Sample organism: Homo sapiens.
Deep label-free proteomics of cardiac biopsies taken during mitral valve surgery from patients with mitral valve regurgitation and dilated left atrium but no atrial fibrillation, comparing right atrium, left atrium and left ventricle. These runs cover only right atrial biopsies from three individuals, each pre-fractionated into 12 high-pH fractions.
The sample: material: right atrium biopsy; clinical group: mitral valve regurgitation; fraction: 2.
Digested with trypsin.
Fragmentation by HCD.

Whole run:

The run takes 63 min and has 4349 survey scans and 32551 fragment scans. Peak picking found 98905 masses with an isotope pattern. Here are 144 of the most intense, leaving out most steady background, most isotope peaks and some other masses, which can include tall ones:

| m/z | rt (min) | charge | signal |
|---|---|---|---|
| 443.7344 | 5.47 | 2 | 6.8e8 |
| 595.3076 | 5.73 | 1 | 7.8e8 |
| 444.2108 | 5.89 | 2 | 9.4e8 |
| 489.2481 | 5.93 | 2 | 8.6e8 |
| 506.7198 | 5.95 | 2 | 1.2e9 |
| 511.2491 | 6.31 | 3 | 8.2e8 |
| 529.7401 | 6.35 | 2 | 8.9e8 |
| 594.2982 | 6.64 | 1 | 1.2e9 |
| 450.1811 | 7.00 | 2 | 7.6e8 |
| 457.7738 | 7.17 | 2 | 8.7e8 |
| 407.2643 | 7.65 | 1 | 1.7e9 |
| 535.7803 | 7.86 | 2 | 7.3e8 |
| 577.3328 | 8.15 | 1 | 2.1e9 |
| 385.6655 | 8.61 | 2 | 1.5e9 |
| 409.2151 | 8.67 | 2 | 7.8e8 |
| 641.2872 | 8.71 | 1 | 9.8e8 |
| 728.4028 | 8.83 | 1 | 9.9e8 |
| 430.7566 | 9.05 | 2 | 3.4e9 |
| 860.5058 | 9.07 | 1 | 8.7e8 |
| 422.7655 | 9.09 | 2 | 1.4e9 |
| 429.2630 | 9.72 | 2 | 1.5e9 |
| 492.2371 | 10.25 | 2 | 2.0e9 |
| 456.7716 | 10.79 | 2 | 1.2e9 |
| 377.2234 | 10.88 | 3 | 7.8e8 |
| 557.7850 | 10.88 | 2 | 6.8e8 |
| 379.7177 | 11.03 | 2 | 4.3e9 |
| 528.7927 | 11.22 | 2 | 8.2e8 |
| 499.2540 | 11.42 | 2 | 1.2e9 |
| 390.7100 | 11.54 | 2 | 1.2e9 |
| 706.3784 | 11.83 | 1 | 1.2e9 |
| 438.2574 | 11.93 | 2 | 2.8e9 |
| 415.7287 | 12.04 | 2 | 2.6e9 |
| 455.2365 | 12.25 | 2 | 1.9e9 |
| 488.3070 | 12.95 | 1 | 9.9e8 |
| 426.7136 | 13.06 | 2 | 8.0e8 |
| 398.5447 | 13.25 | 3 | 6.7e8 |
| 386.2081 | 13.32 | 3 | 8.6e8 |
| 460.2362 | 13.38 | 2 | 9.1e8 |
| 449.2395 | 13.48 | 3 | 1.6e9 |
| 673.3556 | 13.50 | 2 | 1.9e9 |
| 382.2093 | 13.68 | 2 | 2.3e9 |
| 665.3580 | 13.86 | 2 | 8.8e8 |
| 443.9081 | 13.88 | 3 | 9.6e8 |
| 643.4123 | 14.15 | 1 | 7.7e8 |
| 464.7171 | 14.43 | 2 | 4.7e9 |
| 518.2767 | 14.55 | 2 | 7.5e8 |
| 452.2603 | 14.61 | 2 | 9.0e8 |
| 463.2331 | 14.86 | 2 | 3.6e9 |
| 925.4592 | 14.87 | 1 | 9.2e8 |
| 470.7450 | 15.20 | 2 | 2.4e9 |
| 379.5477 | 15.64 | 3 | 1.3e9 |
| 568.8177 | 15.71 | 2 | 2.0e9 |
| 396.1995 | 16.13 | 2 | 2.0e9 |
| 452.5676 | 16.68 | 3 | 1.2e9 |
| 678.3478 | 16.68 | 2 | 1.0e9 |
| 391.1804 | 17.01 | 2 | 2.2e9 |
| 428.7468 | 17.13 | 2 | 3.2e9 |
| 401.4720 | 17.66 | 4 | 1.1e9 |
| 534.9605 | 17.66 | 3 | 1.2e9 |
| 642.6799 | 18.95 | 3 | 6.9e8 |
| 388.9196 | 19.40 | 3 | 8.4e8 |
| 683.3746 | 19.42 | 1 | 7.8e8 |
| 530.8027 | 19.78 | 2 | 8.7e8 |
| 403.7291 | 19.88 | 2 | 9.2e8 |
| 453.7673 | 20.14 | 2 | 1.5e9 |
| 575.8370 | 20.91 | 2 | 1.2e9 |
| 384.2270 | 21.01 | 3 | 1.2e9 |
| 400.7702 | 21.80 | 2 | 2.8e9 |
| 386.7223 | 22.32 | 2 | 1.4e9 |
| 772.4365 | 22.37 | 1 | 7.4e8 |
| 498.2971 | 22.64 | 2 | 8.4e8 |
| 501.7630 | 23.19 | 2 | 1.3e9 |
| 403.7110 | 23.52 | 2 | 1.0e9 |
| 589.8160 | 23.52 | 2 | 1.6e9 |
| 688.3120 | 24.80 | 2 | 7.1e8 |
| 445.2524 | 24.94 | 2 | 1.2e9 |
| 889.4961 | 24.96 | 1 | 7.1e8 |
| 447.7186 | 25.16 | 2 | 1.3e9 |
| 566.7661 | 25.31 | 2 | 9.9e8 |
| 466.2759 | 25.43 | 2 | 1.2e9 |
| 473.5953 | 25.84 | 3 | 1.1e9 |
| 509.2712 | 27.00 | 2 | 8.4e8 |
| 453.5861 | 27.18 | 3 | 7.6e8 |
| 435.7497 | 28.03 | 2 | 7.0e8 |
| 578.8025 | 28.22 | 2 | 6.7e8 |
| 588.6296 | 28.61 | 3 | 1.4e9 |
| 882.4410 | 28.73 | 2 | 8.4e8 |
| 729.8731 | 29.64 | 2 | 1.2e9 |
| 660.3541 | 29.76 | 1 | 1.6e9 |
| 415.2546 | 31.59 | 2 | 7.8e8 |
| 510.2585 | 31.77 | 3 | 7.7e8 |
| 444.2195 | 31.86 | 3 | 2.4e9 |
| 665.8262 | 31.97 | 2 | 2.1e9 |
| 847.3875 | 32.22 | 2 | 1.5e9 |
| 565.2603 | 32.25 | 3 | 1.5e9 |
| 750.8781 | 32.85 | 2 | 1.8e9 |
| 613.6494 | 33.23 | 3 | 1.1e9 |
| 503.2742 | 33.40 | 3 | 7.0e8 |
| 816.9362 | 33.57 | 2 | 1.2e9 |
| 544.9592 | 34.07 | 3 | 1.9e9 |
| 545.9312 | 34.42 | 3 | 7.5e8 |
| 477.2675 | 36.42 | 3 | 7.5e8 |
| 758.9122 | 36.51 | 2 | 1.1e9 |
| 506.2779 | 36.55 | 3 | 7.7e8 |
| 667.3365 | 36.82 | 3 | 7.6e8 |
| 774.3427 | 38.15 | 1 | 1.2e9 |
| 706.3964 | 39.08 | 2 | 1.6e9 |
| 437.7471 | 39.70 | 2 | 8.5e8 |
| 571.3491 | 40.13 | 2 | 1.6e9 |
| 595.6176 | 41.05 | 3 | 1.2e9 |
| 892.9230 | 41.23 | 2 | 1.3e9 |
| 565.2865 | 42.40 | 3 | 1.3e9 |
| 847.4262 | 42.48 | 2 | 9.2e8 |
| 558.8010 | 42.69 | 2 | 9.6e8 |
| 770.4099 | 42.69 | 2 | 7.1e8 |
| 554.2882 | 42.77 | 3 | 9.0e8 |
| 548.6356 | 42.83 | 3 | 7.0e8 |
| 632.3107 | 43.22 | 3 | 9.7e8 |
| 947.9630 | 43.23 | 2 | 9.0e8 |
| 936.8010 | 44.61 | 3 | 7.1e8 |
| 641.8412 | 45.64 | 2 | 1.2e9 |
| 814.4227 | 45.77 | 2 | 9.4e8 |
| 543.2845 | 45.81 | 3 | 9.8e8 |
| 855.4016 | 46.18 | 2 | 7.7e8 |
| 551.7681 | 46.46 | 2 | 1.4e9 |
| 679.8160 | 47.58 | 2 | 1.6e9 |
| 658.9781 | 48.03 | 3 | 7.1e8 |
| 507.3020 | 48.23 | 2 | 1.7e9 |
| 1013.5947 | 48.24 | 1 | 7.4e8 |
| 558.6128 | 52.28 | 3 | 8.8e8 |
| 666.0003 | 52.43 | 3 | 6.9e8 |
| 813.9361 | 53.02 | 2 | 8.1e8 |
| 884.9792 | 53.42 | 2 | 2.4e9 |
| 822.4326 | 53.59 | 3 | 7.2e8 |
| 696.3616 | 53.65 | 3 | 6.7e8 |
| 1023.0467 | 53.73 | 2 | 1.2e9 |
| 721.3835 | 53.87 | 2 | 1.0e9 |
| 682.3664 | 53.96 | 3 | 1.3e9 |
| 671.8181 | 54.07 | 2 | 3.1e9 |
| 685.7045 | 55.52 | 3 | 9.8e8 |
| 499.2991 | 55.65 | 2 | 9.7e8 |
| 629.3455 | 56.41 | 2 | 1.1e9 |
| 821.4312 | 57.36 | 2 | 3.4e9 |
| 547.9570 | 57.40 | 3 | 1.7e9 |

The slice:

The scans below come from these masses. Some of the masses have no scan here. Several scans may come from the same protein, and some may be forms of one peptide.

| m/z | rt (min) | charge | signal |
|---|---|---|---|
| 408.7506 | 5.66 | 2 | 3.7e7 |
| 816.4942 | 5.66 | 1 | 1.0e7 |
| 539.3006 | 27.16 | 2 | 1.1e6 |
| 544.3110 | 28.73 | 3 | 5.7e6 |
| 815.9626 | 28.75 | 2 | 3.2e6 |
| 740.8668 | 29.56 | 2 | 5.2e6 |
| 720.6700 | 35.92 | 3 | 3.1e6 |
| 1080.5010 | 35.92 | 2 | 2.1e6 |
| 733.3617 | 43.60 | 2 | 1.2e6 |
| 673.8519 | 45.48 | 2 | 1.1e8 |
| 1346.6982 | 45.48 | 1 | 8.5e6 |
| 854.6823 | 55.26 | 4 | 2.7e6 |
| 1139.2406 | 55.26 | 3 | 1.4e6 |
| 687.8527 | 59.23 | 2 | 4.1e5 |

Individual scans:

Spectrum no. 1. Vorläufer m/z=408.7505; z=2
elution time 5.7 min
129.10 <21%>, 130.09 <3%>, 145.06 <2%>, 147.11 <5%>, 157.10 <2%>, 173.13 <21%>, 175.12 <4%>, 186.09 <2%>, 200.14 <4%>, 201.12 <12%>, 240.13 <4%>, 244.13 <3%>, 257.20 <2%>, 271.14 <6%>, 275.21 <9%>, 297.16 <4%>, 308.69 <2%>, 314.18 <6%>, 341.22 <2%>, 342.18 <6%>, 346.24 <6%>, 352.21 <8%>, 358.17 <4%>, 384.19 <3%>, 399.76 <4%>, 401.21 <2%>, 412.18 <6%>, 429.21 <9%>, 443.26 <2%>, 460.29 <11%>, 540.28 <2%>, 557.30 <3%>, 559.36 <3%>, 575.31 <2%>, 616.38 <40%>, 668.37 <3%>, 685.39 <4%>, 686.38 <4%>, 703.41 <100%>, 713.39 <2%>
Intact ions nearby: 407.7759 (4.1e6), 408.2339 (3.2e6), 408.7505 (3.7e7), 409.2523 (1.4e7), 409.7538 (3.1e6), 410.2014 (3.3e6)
Suggested sequence: ISGVNAKK
Estimated probability: 99%
From: EH domain-containing protein 4 (EHD4, Q9H223)
Marked peaks: y1-18 at 129.10, y1-17 at 130.09, internal SG at 145.06, y1 at 147.11, internal GV at 157.10, a2 at 173.13, internal NA at 186.09, internal AK at 200.14, b2 at 201.12, b3-18 at 240.13, internal SGV at 244.13, y2-18 at 257.20, internal GVN at 271.14, y2 at 275.21, y6(2+) at 308.69, internal NAK at 314.18, internal GVNA at 342.18, y3 at 346.24, y7(2+) at 352.21, internal SGVN at 358.17, y4-17 at 443.26, y4 at 460.29, y5 at 559.36, y6 at 616.38, y7-18 at 685.39, y7-17 at 686.38, y7 at 703.41

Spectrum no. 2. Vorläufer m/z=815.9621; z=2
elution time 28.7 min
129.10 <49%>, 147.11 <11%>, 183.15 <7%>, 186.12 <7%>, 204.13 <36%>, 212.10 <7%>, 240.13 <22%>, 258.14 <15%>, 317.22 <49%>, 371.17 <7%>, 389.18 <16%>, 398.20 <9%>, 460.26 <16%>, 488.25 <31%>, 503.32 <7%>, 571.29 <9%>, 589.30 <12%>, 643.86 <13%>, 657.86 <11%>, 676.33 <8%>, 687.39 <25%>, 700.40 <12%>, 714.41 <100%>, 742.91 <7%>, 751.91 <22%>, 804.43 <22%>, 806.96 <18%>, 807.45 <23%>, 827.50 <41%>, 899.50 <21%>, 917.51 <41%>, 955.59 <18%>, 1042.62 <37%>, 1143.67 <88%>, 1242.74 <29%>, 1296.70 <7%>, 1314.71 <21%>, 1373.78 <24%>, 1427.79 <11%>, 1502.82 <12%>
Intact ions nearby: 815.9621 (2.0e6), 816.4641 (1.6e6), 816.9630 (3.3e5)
Suggested sequence: KEMVTSKLPNSVLGK
Estimated probability: 99%
From: EH domain-containing protein 4 (EHD4, Q9H223)
Marked peaks: y1-18 at 129.10, y1 at 147.11, y2-18 at 186.12, y2 at 204.13, internal PN at 212.10, b2-18 at 240.13, b2 at 258.14, y3 at 317.22, b3-18 at 371.17, b3 at 389.18, internal PNSV at 398.20, a4 at 460.26, b4 at 488.25, y5 at 503.32, b5-18 at 571.29, b5 at 589.30, b12(2+) at 657.86, b6 at 676.33, y13(2+) at 687.39, y7 at 714.41, b14(2+) at 742.91, y14(2+) at 751.91, b7 at 804.43, prec-18(2+) at 806.96, prec-17(2+) at 807.45, y8 at 827.50, b8-18 at 899.50, b8 at 917.51, y9 at 955.59, y10 at 1042.62, y11 at 1143.67, y12 at 1242.74, b12-18 at 1296.70, b12 at 1314.71, y13 at 1373.78, b13 at 1427.79, y14 at 1502.82

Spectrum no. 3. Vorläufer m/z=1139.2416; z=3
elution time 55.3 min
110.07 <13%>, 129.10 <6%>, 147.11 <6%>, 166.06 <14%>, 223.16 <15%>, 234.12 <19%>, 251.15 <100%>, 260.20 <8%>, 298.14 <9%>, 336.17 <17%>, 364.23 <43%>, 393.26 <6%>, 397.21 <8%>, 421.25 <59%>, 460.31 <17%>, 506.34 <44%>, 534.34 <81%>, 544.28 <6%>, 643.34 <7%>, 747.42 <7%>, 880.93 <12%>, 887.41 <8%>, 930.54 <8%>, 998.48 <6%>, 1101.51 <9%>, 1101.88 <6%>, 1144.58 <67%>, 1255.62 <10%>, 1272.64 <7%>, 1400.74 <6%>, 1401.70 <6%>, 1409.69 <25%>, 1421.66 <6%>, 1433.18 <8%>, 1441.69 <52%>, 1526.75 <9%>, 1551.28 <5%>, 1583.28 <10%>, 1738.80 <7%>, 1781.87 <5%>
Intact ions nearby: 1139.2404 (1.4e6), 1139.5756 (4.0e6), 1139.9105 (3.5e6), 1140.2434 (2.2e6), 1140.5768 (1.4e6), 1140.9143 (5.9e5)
Suggested sequence: LHLGIPEAVFVEDVDSFM(+15.99)KQPGNETADTVLK
Estimated probability: 90%
From: Prefoldin subunit 3 (VBP1, P61758)
Marked peaks: immonium H at 110.07, y1-18 at 129.10, y1 at 147.11, a2 at 223.16, b2 at 251.15, y2 at 260.20, internal PEA at 298.14, b3 at 364.23, a4 at 393.26, internal GIPE at 397.21, b4 at 421.25, y4 at 460.31, a5 at 506.34, b5 at 534.34, internal PEAVF at 544.28, internal PEAVFV at 643.34, y7 at 747.42, b9 at 930.54, y18(2+) at 998.48, y11 at 1144.58, y12-17 at 1255.62, y12 at 1272.64, y13 at 1400.74, y26-64(2+) at 1409.69, y26-17(2+) at 1433.18, y26(2+) at 1441.69, y28(2+) at 1526.75, y29-64(2+) at 1551.28, y29(2+) at 1583.28, y16 at 1781.87

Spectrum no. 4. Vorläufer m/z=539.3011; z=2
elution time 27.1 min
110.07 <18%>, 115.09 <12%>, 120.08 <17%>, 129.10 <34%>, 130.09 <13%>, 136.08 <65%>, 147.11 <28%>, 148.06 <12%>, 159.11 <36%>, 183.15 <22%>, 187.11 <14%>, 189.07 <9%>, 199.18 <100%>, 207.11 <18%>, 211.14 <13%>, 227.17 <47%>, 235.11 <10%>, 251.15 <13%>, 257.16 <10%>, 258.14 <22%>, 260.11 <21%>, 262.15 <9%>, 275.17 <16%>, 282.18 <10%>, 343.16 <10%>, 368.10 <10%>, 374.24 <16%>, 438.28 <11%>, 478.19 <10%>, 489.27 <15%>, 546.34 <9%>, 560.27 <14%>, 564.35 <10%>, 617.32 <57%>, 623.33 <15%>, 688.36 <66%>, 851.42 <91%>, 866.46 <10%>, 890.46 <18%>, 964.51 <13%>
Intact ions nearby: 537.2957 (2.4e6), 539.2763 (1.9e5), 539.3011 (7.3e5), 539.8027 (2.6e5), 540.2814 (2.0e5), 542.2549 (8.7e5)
Suggested sequence: LLYAGADVQK
Estimated probability: 99%
From: Ankyrin repeat and SOCS box protein 5 (ASB5, Q8WWX0)
Marked peaks: y1-18 at 129.10, y1-17 at 130.09, immonium Y at 136.08, y1 at 147.11, a2 at 199.18, internal YA-28 at 207.11, b2 at 227.17, internal YA at 235.11, y2-18 at 257.16, y2-17 at 258.14, y2 at 275.17, internal DVQ at 343.16, y3 at 374.24, y4 at 489.27, y6 at 617.32, y7 at 688.36, y8 at 851.42, y9 at 964.51

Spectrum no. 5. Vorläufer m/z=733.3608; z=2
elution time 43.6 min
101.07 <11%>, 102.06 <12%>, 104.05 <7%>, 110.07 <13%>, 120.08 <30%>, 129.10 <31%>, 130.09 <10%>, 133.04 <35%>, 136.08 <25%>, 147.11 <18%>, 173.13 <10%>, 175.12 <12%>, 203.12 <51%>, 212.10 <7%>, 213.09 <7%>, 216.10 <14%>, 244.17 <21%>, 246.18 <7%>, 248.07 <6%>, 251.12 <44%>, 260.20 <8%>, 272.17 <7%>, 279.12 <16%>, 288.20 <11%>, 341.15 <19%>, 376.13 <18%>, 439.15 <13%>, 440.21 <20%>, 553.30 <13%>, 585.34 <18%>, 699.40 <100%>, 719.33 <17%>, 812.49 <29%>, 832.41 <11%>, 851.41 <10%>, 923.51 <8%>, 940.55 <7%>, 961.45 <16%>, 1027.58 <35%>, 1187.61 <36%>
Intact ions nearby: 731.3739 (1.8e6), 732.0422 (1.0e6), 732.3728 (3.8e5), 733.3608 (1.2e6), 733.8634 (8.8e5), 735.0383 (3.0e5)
Suggested sequence: FMC(+57.02)SQLPN(+0.98)QVLK
Estimated probability: 65%
Other possibilities: FMC(+57.02)SQLPNQ(+0.98)VLK 35%
The fragments leave the site open.
From: EH domain-containing protein 4 (EHD4, Q9H223)
Marked peaks under the best match: immonium Q at 101.07, immonium M at 104.05, immonium F at 120.08, y1-18 at 129.10, y1-17 at 130.09, immonium C(cam) at 133.04, y1 at 147.11, internal PN(+0.98) at 213.09, internal SQ at 216.10, internal C(+57.02)S at 248.07, a2 at 251.12, y2 at 260.20, b2 at 279.12, internal PN(+0.98)Q at 341.15, internal C(+57.02)SQ at 376.13, b3 at 439.15, internal PN(+0.98)QV at 440.21, internal PN(+0.98)QVL at 553.30, y6 at 699.40, y7 at 812.49, y8-17 at 923.51, y8 at 940.55, y9 at 1027.58, y10 at 1187.61

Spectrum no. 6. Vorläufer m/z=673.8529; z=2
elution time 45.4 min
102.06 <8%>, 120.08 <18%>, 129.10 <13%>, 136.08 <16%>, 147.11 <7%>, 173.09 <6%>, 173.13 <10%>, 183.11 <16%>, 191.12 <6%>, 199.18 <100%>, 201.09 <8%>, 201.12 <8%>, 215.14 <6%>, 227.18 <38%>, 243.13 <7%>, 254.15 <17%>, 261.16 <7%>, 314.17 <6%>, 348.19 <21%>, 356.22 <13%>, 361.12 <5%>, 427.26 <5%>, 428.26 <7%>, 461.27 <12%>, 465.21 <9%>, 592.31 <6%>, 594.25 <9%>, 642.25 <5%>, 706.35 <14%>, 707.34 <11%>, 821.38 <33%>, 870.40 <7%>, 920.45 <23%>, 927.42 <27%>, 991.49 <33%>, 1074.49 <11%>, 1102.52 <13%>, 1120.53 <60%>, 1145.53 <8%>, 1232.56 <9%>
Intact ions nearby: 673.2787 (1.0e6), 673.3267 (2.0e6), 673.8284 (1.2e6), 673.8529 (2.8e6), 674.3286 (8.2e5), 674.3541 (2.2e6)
Suggested sequence: LIEAVDNMLSNK
Estimated probability: 99%
From: EH domain-containing protein 4 (EHD4, Q9H223)
Marked peaks: immonium E at 102.06, y1-18 at 129.10, y1 at 147.11, internal EA-28 at 173.09, a2 at 199.18, internal EA at 201.09, internal IE-28 at 215.14, b2 at 227.18, internal IE at 243.13, y2 at 261.16, internal IEA at 314.17, y3 at 348.19, b3 at 356.22, internal DNM at 361.12, b4 at 427.26, y4 at 461.27, y5 at 592.31, y6 at 706.35, y7 at 821.38, y8 at 920.45, y9 at 991.49, y10-18 at 1102.52, y10 at 1120.53
Likely co-fragmented peptide: ISAFGYLEC(+57.02)SAK (2+), giving b2 at 201.12, y4 at 465.21, y5 at 594.25, y6 at 707.34, y7 at 870.40, y8 at 927.42, y9 at 1074.49, y10 at 1145.53, y11 at 1232.56

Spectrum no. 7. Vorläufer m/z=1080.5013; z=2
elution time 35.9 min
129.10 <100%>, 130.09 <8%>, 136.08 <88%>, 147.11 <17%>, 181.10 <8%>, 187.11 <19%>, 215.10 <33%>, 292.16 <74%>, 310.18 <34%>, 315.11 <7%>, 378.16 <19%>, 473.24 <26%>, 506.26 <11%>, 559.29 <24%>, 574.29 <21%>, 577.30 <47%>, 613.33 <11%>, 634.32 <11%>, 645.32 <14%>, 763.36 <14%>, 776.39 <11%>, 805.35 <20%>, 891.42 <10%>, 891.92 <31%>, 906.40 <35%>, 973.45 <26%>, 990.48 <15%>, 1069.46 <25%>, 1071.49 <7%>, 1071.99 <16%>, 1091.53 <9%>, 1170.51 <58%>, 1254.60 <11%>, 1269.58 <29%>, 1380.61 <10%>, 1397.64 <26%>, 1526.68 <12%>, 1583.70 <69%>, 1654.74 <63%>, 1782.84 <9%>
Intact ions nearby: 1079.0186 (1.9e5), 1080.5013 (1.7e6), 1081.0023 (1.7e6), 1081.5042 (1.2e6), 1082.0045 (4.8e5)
Suggested sequence: DVYKAGEQVTYTC(+57.02)ATYYK
Estimated probability: 99%
From: Complement factor H (CFH, P08603)
Marked peaks: y1-18 at 129.10, y1-17 at 130.09, immonium Y at 136.08, y1 at 147.11, a2 at 187.11, b2 at 215.10, y2-18 at 292.16, y2 at 310.18, b3 at 378.16, y3 at 473.24, b4 at 506.26, b5-18 at 559.29, y4 at 574.29, b5 at 577.30, b6 at 634.32, y5 at 645.32, b7 at 763.36, y6 at 805.35, b8 at 891.42, y15(2+) at 891.92, y7 at 906.40, y16(2+) at 973.45, b9 at 990.48, y8 at 1069.46, prec-18(2+) at 1071.49, prec-17(2+) at 1071.99, b10 at 1091.53, y9 at 1170.51, b11 at 1254.60, y10 at 1269.58, y11-17 at 1380.61, y11 at 1397.64, y12 at 1526.68, y13 at 1583.70, y14 at 1654.74, y15 at 1782.84

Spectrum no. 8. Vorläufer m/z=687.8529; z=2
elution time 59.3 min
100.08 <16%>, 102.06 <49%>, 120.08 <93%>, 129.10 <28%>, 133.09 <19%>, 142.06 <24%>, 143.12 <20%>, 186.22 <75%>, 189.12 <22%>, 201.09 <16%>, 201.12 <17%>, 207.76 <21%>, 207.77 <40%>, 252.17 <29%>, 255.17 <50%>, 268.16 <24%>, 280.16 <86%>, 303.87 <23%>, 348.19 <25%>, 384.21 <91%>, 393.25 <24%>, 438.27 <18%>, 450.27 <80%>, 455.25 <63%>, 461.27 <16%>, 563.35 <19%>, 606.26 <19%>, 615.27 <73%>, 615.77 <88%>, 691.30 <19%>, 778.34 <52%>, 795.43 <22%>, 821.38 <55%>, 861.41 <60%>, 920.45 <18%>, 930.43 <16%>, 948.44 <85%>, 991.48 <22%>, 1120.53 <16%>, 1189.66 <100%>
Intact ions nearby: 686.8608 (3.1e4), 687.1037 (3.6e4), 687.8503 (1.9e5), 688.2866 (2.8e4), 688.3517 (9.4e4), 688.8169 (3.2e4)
Compared with scan 6, the neutral mass is about 28.00 Da heavier. Recurring here: scan 6's y3, y4, y7, y8, y9 and y10. Shifted by that mass: that scan's b2 to 255.17, b3 to 384.21, b4 to 455.25.
Suggested sequence: (+27.99)-LIEAVDNMLSNK
Estimated probability: 85%
From: EH domain-containing protein 4 (EHD4, Q9H223)
Marked peaks: immonium E at 102.06, y1-18 at 129.10, b2 at 255.17, y3 at 348.19, b3 at 384.21, b4 at 455.25, y4 at 461.27, y7 at 821.38, y8 at 920.45, y9 at 991.48, y10 at 1120.53

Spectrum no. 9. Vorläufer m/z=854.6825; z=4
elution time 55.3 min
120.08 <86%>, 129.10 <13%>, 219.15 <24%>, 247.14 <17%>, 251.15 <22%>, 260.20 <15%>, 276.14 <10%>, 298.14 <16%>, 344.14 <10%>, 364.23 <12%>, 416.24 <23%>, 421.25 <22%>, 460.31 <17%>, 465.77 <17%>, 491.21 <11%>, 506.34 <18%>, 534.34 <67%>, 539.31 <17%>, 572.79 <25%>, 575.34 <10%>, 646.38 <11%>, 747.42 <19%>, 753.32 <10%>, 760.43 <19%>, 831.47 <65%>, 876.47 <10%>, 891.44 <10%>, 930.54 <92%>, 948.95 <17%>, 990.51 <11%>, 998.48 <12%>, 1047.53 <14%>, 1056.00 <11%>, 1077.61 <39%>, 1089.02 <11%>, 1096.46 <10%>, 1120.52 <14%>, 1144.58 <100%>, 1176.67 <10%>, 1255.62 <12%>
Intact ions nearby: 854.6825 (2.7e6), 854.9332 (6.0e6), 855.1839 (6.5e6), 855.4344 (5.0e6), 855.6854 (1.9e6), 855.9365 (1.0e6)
Same neutral mass as scan 3, in a different charge state and at about the same time. Shared peaks include scan 3's b4, b5, b9, y2, y4, y7, y11 and y18(2+).
Suggested sequence: LHLGIPEAVFVEDVDSFM(+15.99)KQPGNETADTVLK
Estimated probability: 99%
From: Prefoldin subunit 3 (VBP1, P61758)
Marked peaks: immonium F at 120.08, y1-18 at 129.10, internal VF-28 at 219.15, internal VF at 247.14, b2 at 251.15, y2 at 260.20, internal M(+15.99)K at 276.14, internal PEA at 298.14, internal VED at 344.14, b3 at 364.23, b8(2+) at 416.24, b4 at 421.25, y4 at 460.31, b9(2+) at 465.77, internal FVED at 491.21, a5 at 506.34, b5 at 534.34, b10(2+) at 539.31, y11(2+) at 572.79, y5 at 575.34, y6 at 646.38, y7 at 747.42, b7 at 760.43, b8 at 831.47, y8 at 876.47, y16(2+) at 891.44, b9 at 930.54, y17(2+) at 948.95, y9 at 990.51, y18(2+) at 998.48, y10 at 1047.53, y19(2+) at 1056.00, b10 at 1077.61, y20(2+) at 1120.52, y11 at 1144.58, b11 at 1176.67, y12-17 at 1255.62

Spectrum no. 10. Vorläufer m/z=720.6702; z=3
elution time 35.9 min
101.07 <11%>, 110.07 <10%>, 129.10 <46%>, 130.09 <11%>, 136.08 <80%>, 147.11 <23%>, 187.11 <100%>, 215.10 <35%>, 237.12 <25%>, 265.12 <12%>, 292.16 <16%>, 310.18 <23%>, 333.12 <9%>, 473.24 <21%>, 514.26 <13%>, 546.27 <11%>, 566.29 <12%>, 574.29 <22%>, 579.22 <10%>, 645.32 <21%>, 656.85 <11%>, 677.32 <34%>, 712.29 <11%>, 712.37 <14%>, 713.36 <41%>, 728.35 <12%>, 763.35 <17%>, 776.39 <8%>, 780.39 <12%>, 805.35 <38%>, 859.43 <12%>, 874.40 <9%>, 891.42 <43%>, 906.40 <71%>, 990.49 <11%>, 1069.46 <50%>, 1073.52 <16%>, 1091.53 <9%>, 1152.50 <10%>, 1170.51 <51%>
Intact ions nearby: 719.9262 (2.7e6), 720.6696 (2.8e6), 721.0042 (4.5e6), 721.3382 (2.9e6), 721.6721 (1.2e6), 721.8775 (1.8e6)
The same neutral mass as scan 7, in a different charge state and at about the same time. The peaks in common include scan 7's y2, y3, y4, y5, y6, y7, y8 and y9.
Suggested sequence: DVYKAGEQVTYTC(+57.02)ATYYK
Estimated probability: 99%
From: Complement factor H (CFH, P08603)
Marked peaks: immonium Q at 101.07, y1-18 at 129.10, y1-17 at 130.09, immonium Y at 136.08, y1 at 147.11, a2 at 187.11, b2 at 215.10, y3(2+) at 237.12, internal TY at 265.12, y2-18 at 292.16, y2 at 310.18, internal TC(+57.02)A at 333.12, y3 at 473.24, b10(2+) at 546.27, y4 at 574.29, y5 at 645.32, b7 at 763.35, y6 at 805.35, b8-17 at 874.40, b8 at 891.42, y7 at 906.40, b9 at 990.49, y8 at 1069.46, b10-18 at 1073.52, b10 at 1091.53, y9-18 at 1152.50, y9 at 1170.51

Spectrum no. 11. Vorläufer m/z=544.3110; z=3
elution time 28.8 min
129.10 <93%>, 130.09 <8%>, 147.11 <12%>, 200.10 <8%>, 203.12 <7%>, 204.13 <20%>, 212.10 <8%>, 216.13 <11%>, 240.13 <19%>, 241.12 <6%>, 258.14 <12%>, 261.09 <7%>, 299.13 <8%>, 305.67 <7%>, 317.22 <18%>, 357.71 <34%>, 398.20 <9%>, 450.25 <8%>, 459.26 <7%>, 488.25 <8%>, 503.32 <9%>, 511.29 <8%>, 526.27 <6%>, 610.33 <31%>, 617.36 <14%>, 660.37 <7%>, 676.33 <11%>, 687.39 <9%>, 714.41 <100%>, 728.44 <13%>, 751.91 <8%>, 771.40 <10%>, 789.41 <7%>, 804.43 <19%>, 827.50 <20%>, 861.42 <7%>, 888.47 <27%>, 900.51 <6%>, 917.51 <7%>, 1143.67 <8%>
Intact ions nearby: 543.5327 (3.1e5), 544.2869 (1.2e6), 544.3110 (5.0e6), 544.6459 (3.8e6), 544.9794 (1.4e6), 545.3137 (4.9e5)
The same neutral mass as scan 2, at another charge and at about the same time. Shared peaks include scan 2's y2, y3, y5, y7, y8, y11, y13(2+) and y14(2+).
Suggested sequence: KEMVTSKLPNSVLGK
Estimated probability: 99%
From: EH domain-containing protein 4 (EHD4, Q9H223)
Marked peaks: y1-18 at 129.10, y1-17 at 130.09, y1 at 147.11, y2 at 204.13, internal PN at 212.10, internal SK at 216.13, b2-18 at 240.13, b2-17 at 241.12, b2 at 258.14, internal EM at 261.09, internal PNS at 299.13, y3 at 317.22, y7(2+) at 357.71, internal PNSV at 398.20, b8-18(2+) at 450.25, b8(2+) at 459.26, b4 at 488.25, y5 at 503.32, internal PNSVL at 511.29, y6 at 617.36, b6 at 676.33, y13(2+) at 687.39, y7 at 714.41, y14(2+) at 751.91, b7 at 804.43, y8 at 827.50, b8 at 917.51, y11 at 1143.67

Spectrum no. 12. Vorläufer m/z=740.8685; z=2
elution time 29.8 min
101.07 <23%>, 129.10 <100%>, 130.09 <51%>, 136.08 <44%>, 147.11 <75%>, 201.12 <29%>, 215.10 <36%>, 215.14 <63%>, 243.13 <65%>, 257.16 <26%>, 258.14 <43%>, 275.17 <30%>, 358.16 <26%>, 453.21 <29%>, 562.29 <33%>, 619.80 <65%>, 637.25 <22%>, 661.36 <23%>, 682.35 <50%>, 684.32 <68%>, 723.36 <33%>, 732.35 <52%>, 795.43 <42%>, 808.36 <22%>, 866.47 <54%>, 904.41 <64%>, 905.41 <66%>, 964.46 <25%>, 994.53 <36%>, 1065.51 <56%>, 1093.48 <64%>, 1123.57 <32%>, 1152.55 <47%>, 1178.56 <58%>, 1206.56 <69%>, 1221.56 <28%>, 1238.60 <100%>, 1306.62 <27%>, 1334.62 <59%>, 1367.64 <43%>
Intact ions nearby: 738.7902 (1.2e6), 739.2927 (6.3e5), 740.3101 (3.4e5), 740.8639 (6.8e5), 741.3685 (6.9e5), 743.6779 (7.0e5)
Suggested sequence: unidentified

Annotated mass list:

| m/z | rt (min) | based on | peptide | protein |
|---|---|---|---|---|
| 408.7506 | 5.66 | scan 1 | ISGVNAKK | EHD4 |
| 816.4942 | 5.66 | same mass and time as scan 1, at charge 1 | ISGVNAKK | EHD4 |
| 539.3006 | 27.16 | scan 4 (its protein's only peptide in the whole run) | LLYAGADVQK | ASB5 (rests on one peptide) |
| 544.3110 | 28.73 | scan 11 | KEMVTSKLPNSVLGK | EHD4 |
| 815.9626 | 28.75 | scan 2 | KEMVTSKLPNSVLGK | EHD4 |
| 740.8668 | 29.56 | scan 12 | unassigned | - |
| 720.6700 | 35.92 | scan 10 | DVYKAGEQVTYTC(+57.02)ATYYK | CFH |
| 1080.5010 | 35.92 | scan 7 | DVYKAGEQVTYTC(+57.02)ATYYK | CFH |
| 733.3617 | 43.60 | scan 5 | FMC(+57.02)SQLPN(+0.98)QVLK (site uncertain) | EHD4 |
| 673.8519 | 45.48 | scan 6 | LIEAVDNMLSNK | EHD4 |
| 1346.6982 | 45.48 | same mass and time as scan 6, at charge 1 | LIEAVDNMLSNK | EHD4 |
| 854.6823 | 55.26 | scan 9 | LHLGIPEAVFVEDVDSFM(+15.99)KQPGNETADTVLK | VBP1 |
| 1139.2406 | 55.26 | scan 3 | LHLGIPEAVFVEDVDSFM(+15.99)KQPGNETADTVLK | VBP1 |
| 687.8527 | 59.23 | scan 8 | (+27.99)-LIEAVDNMLSNK | EHD4 |

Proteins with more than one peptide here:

- Scans 1, 2, 5, 6, 8 and 11: 4 peptides of EH domain-containing protein 4 (EHD4, Q9H223). These scans cover residues 139-150, 381-392 and 465-486 of its 541 residues.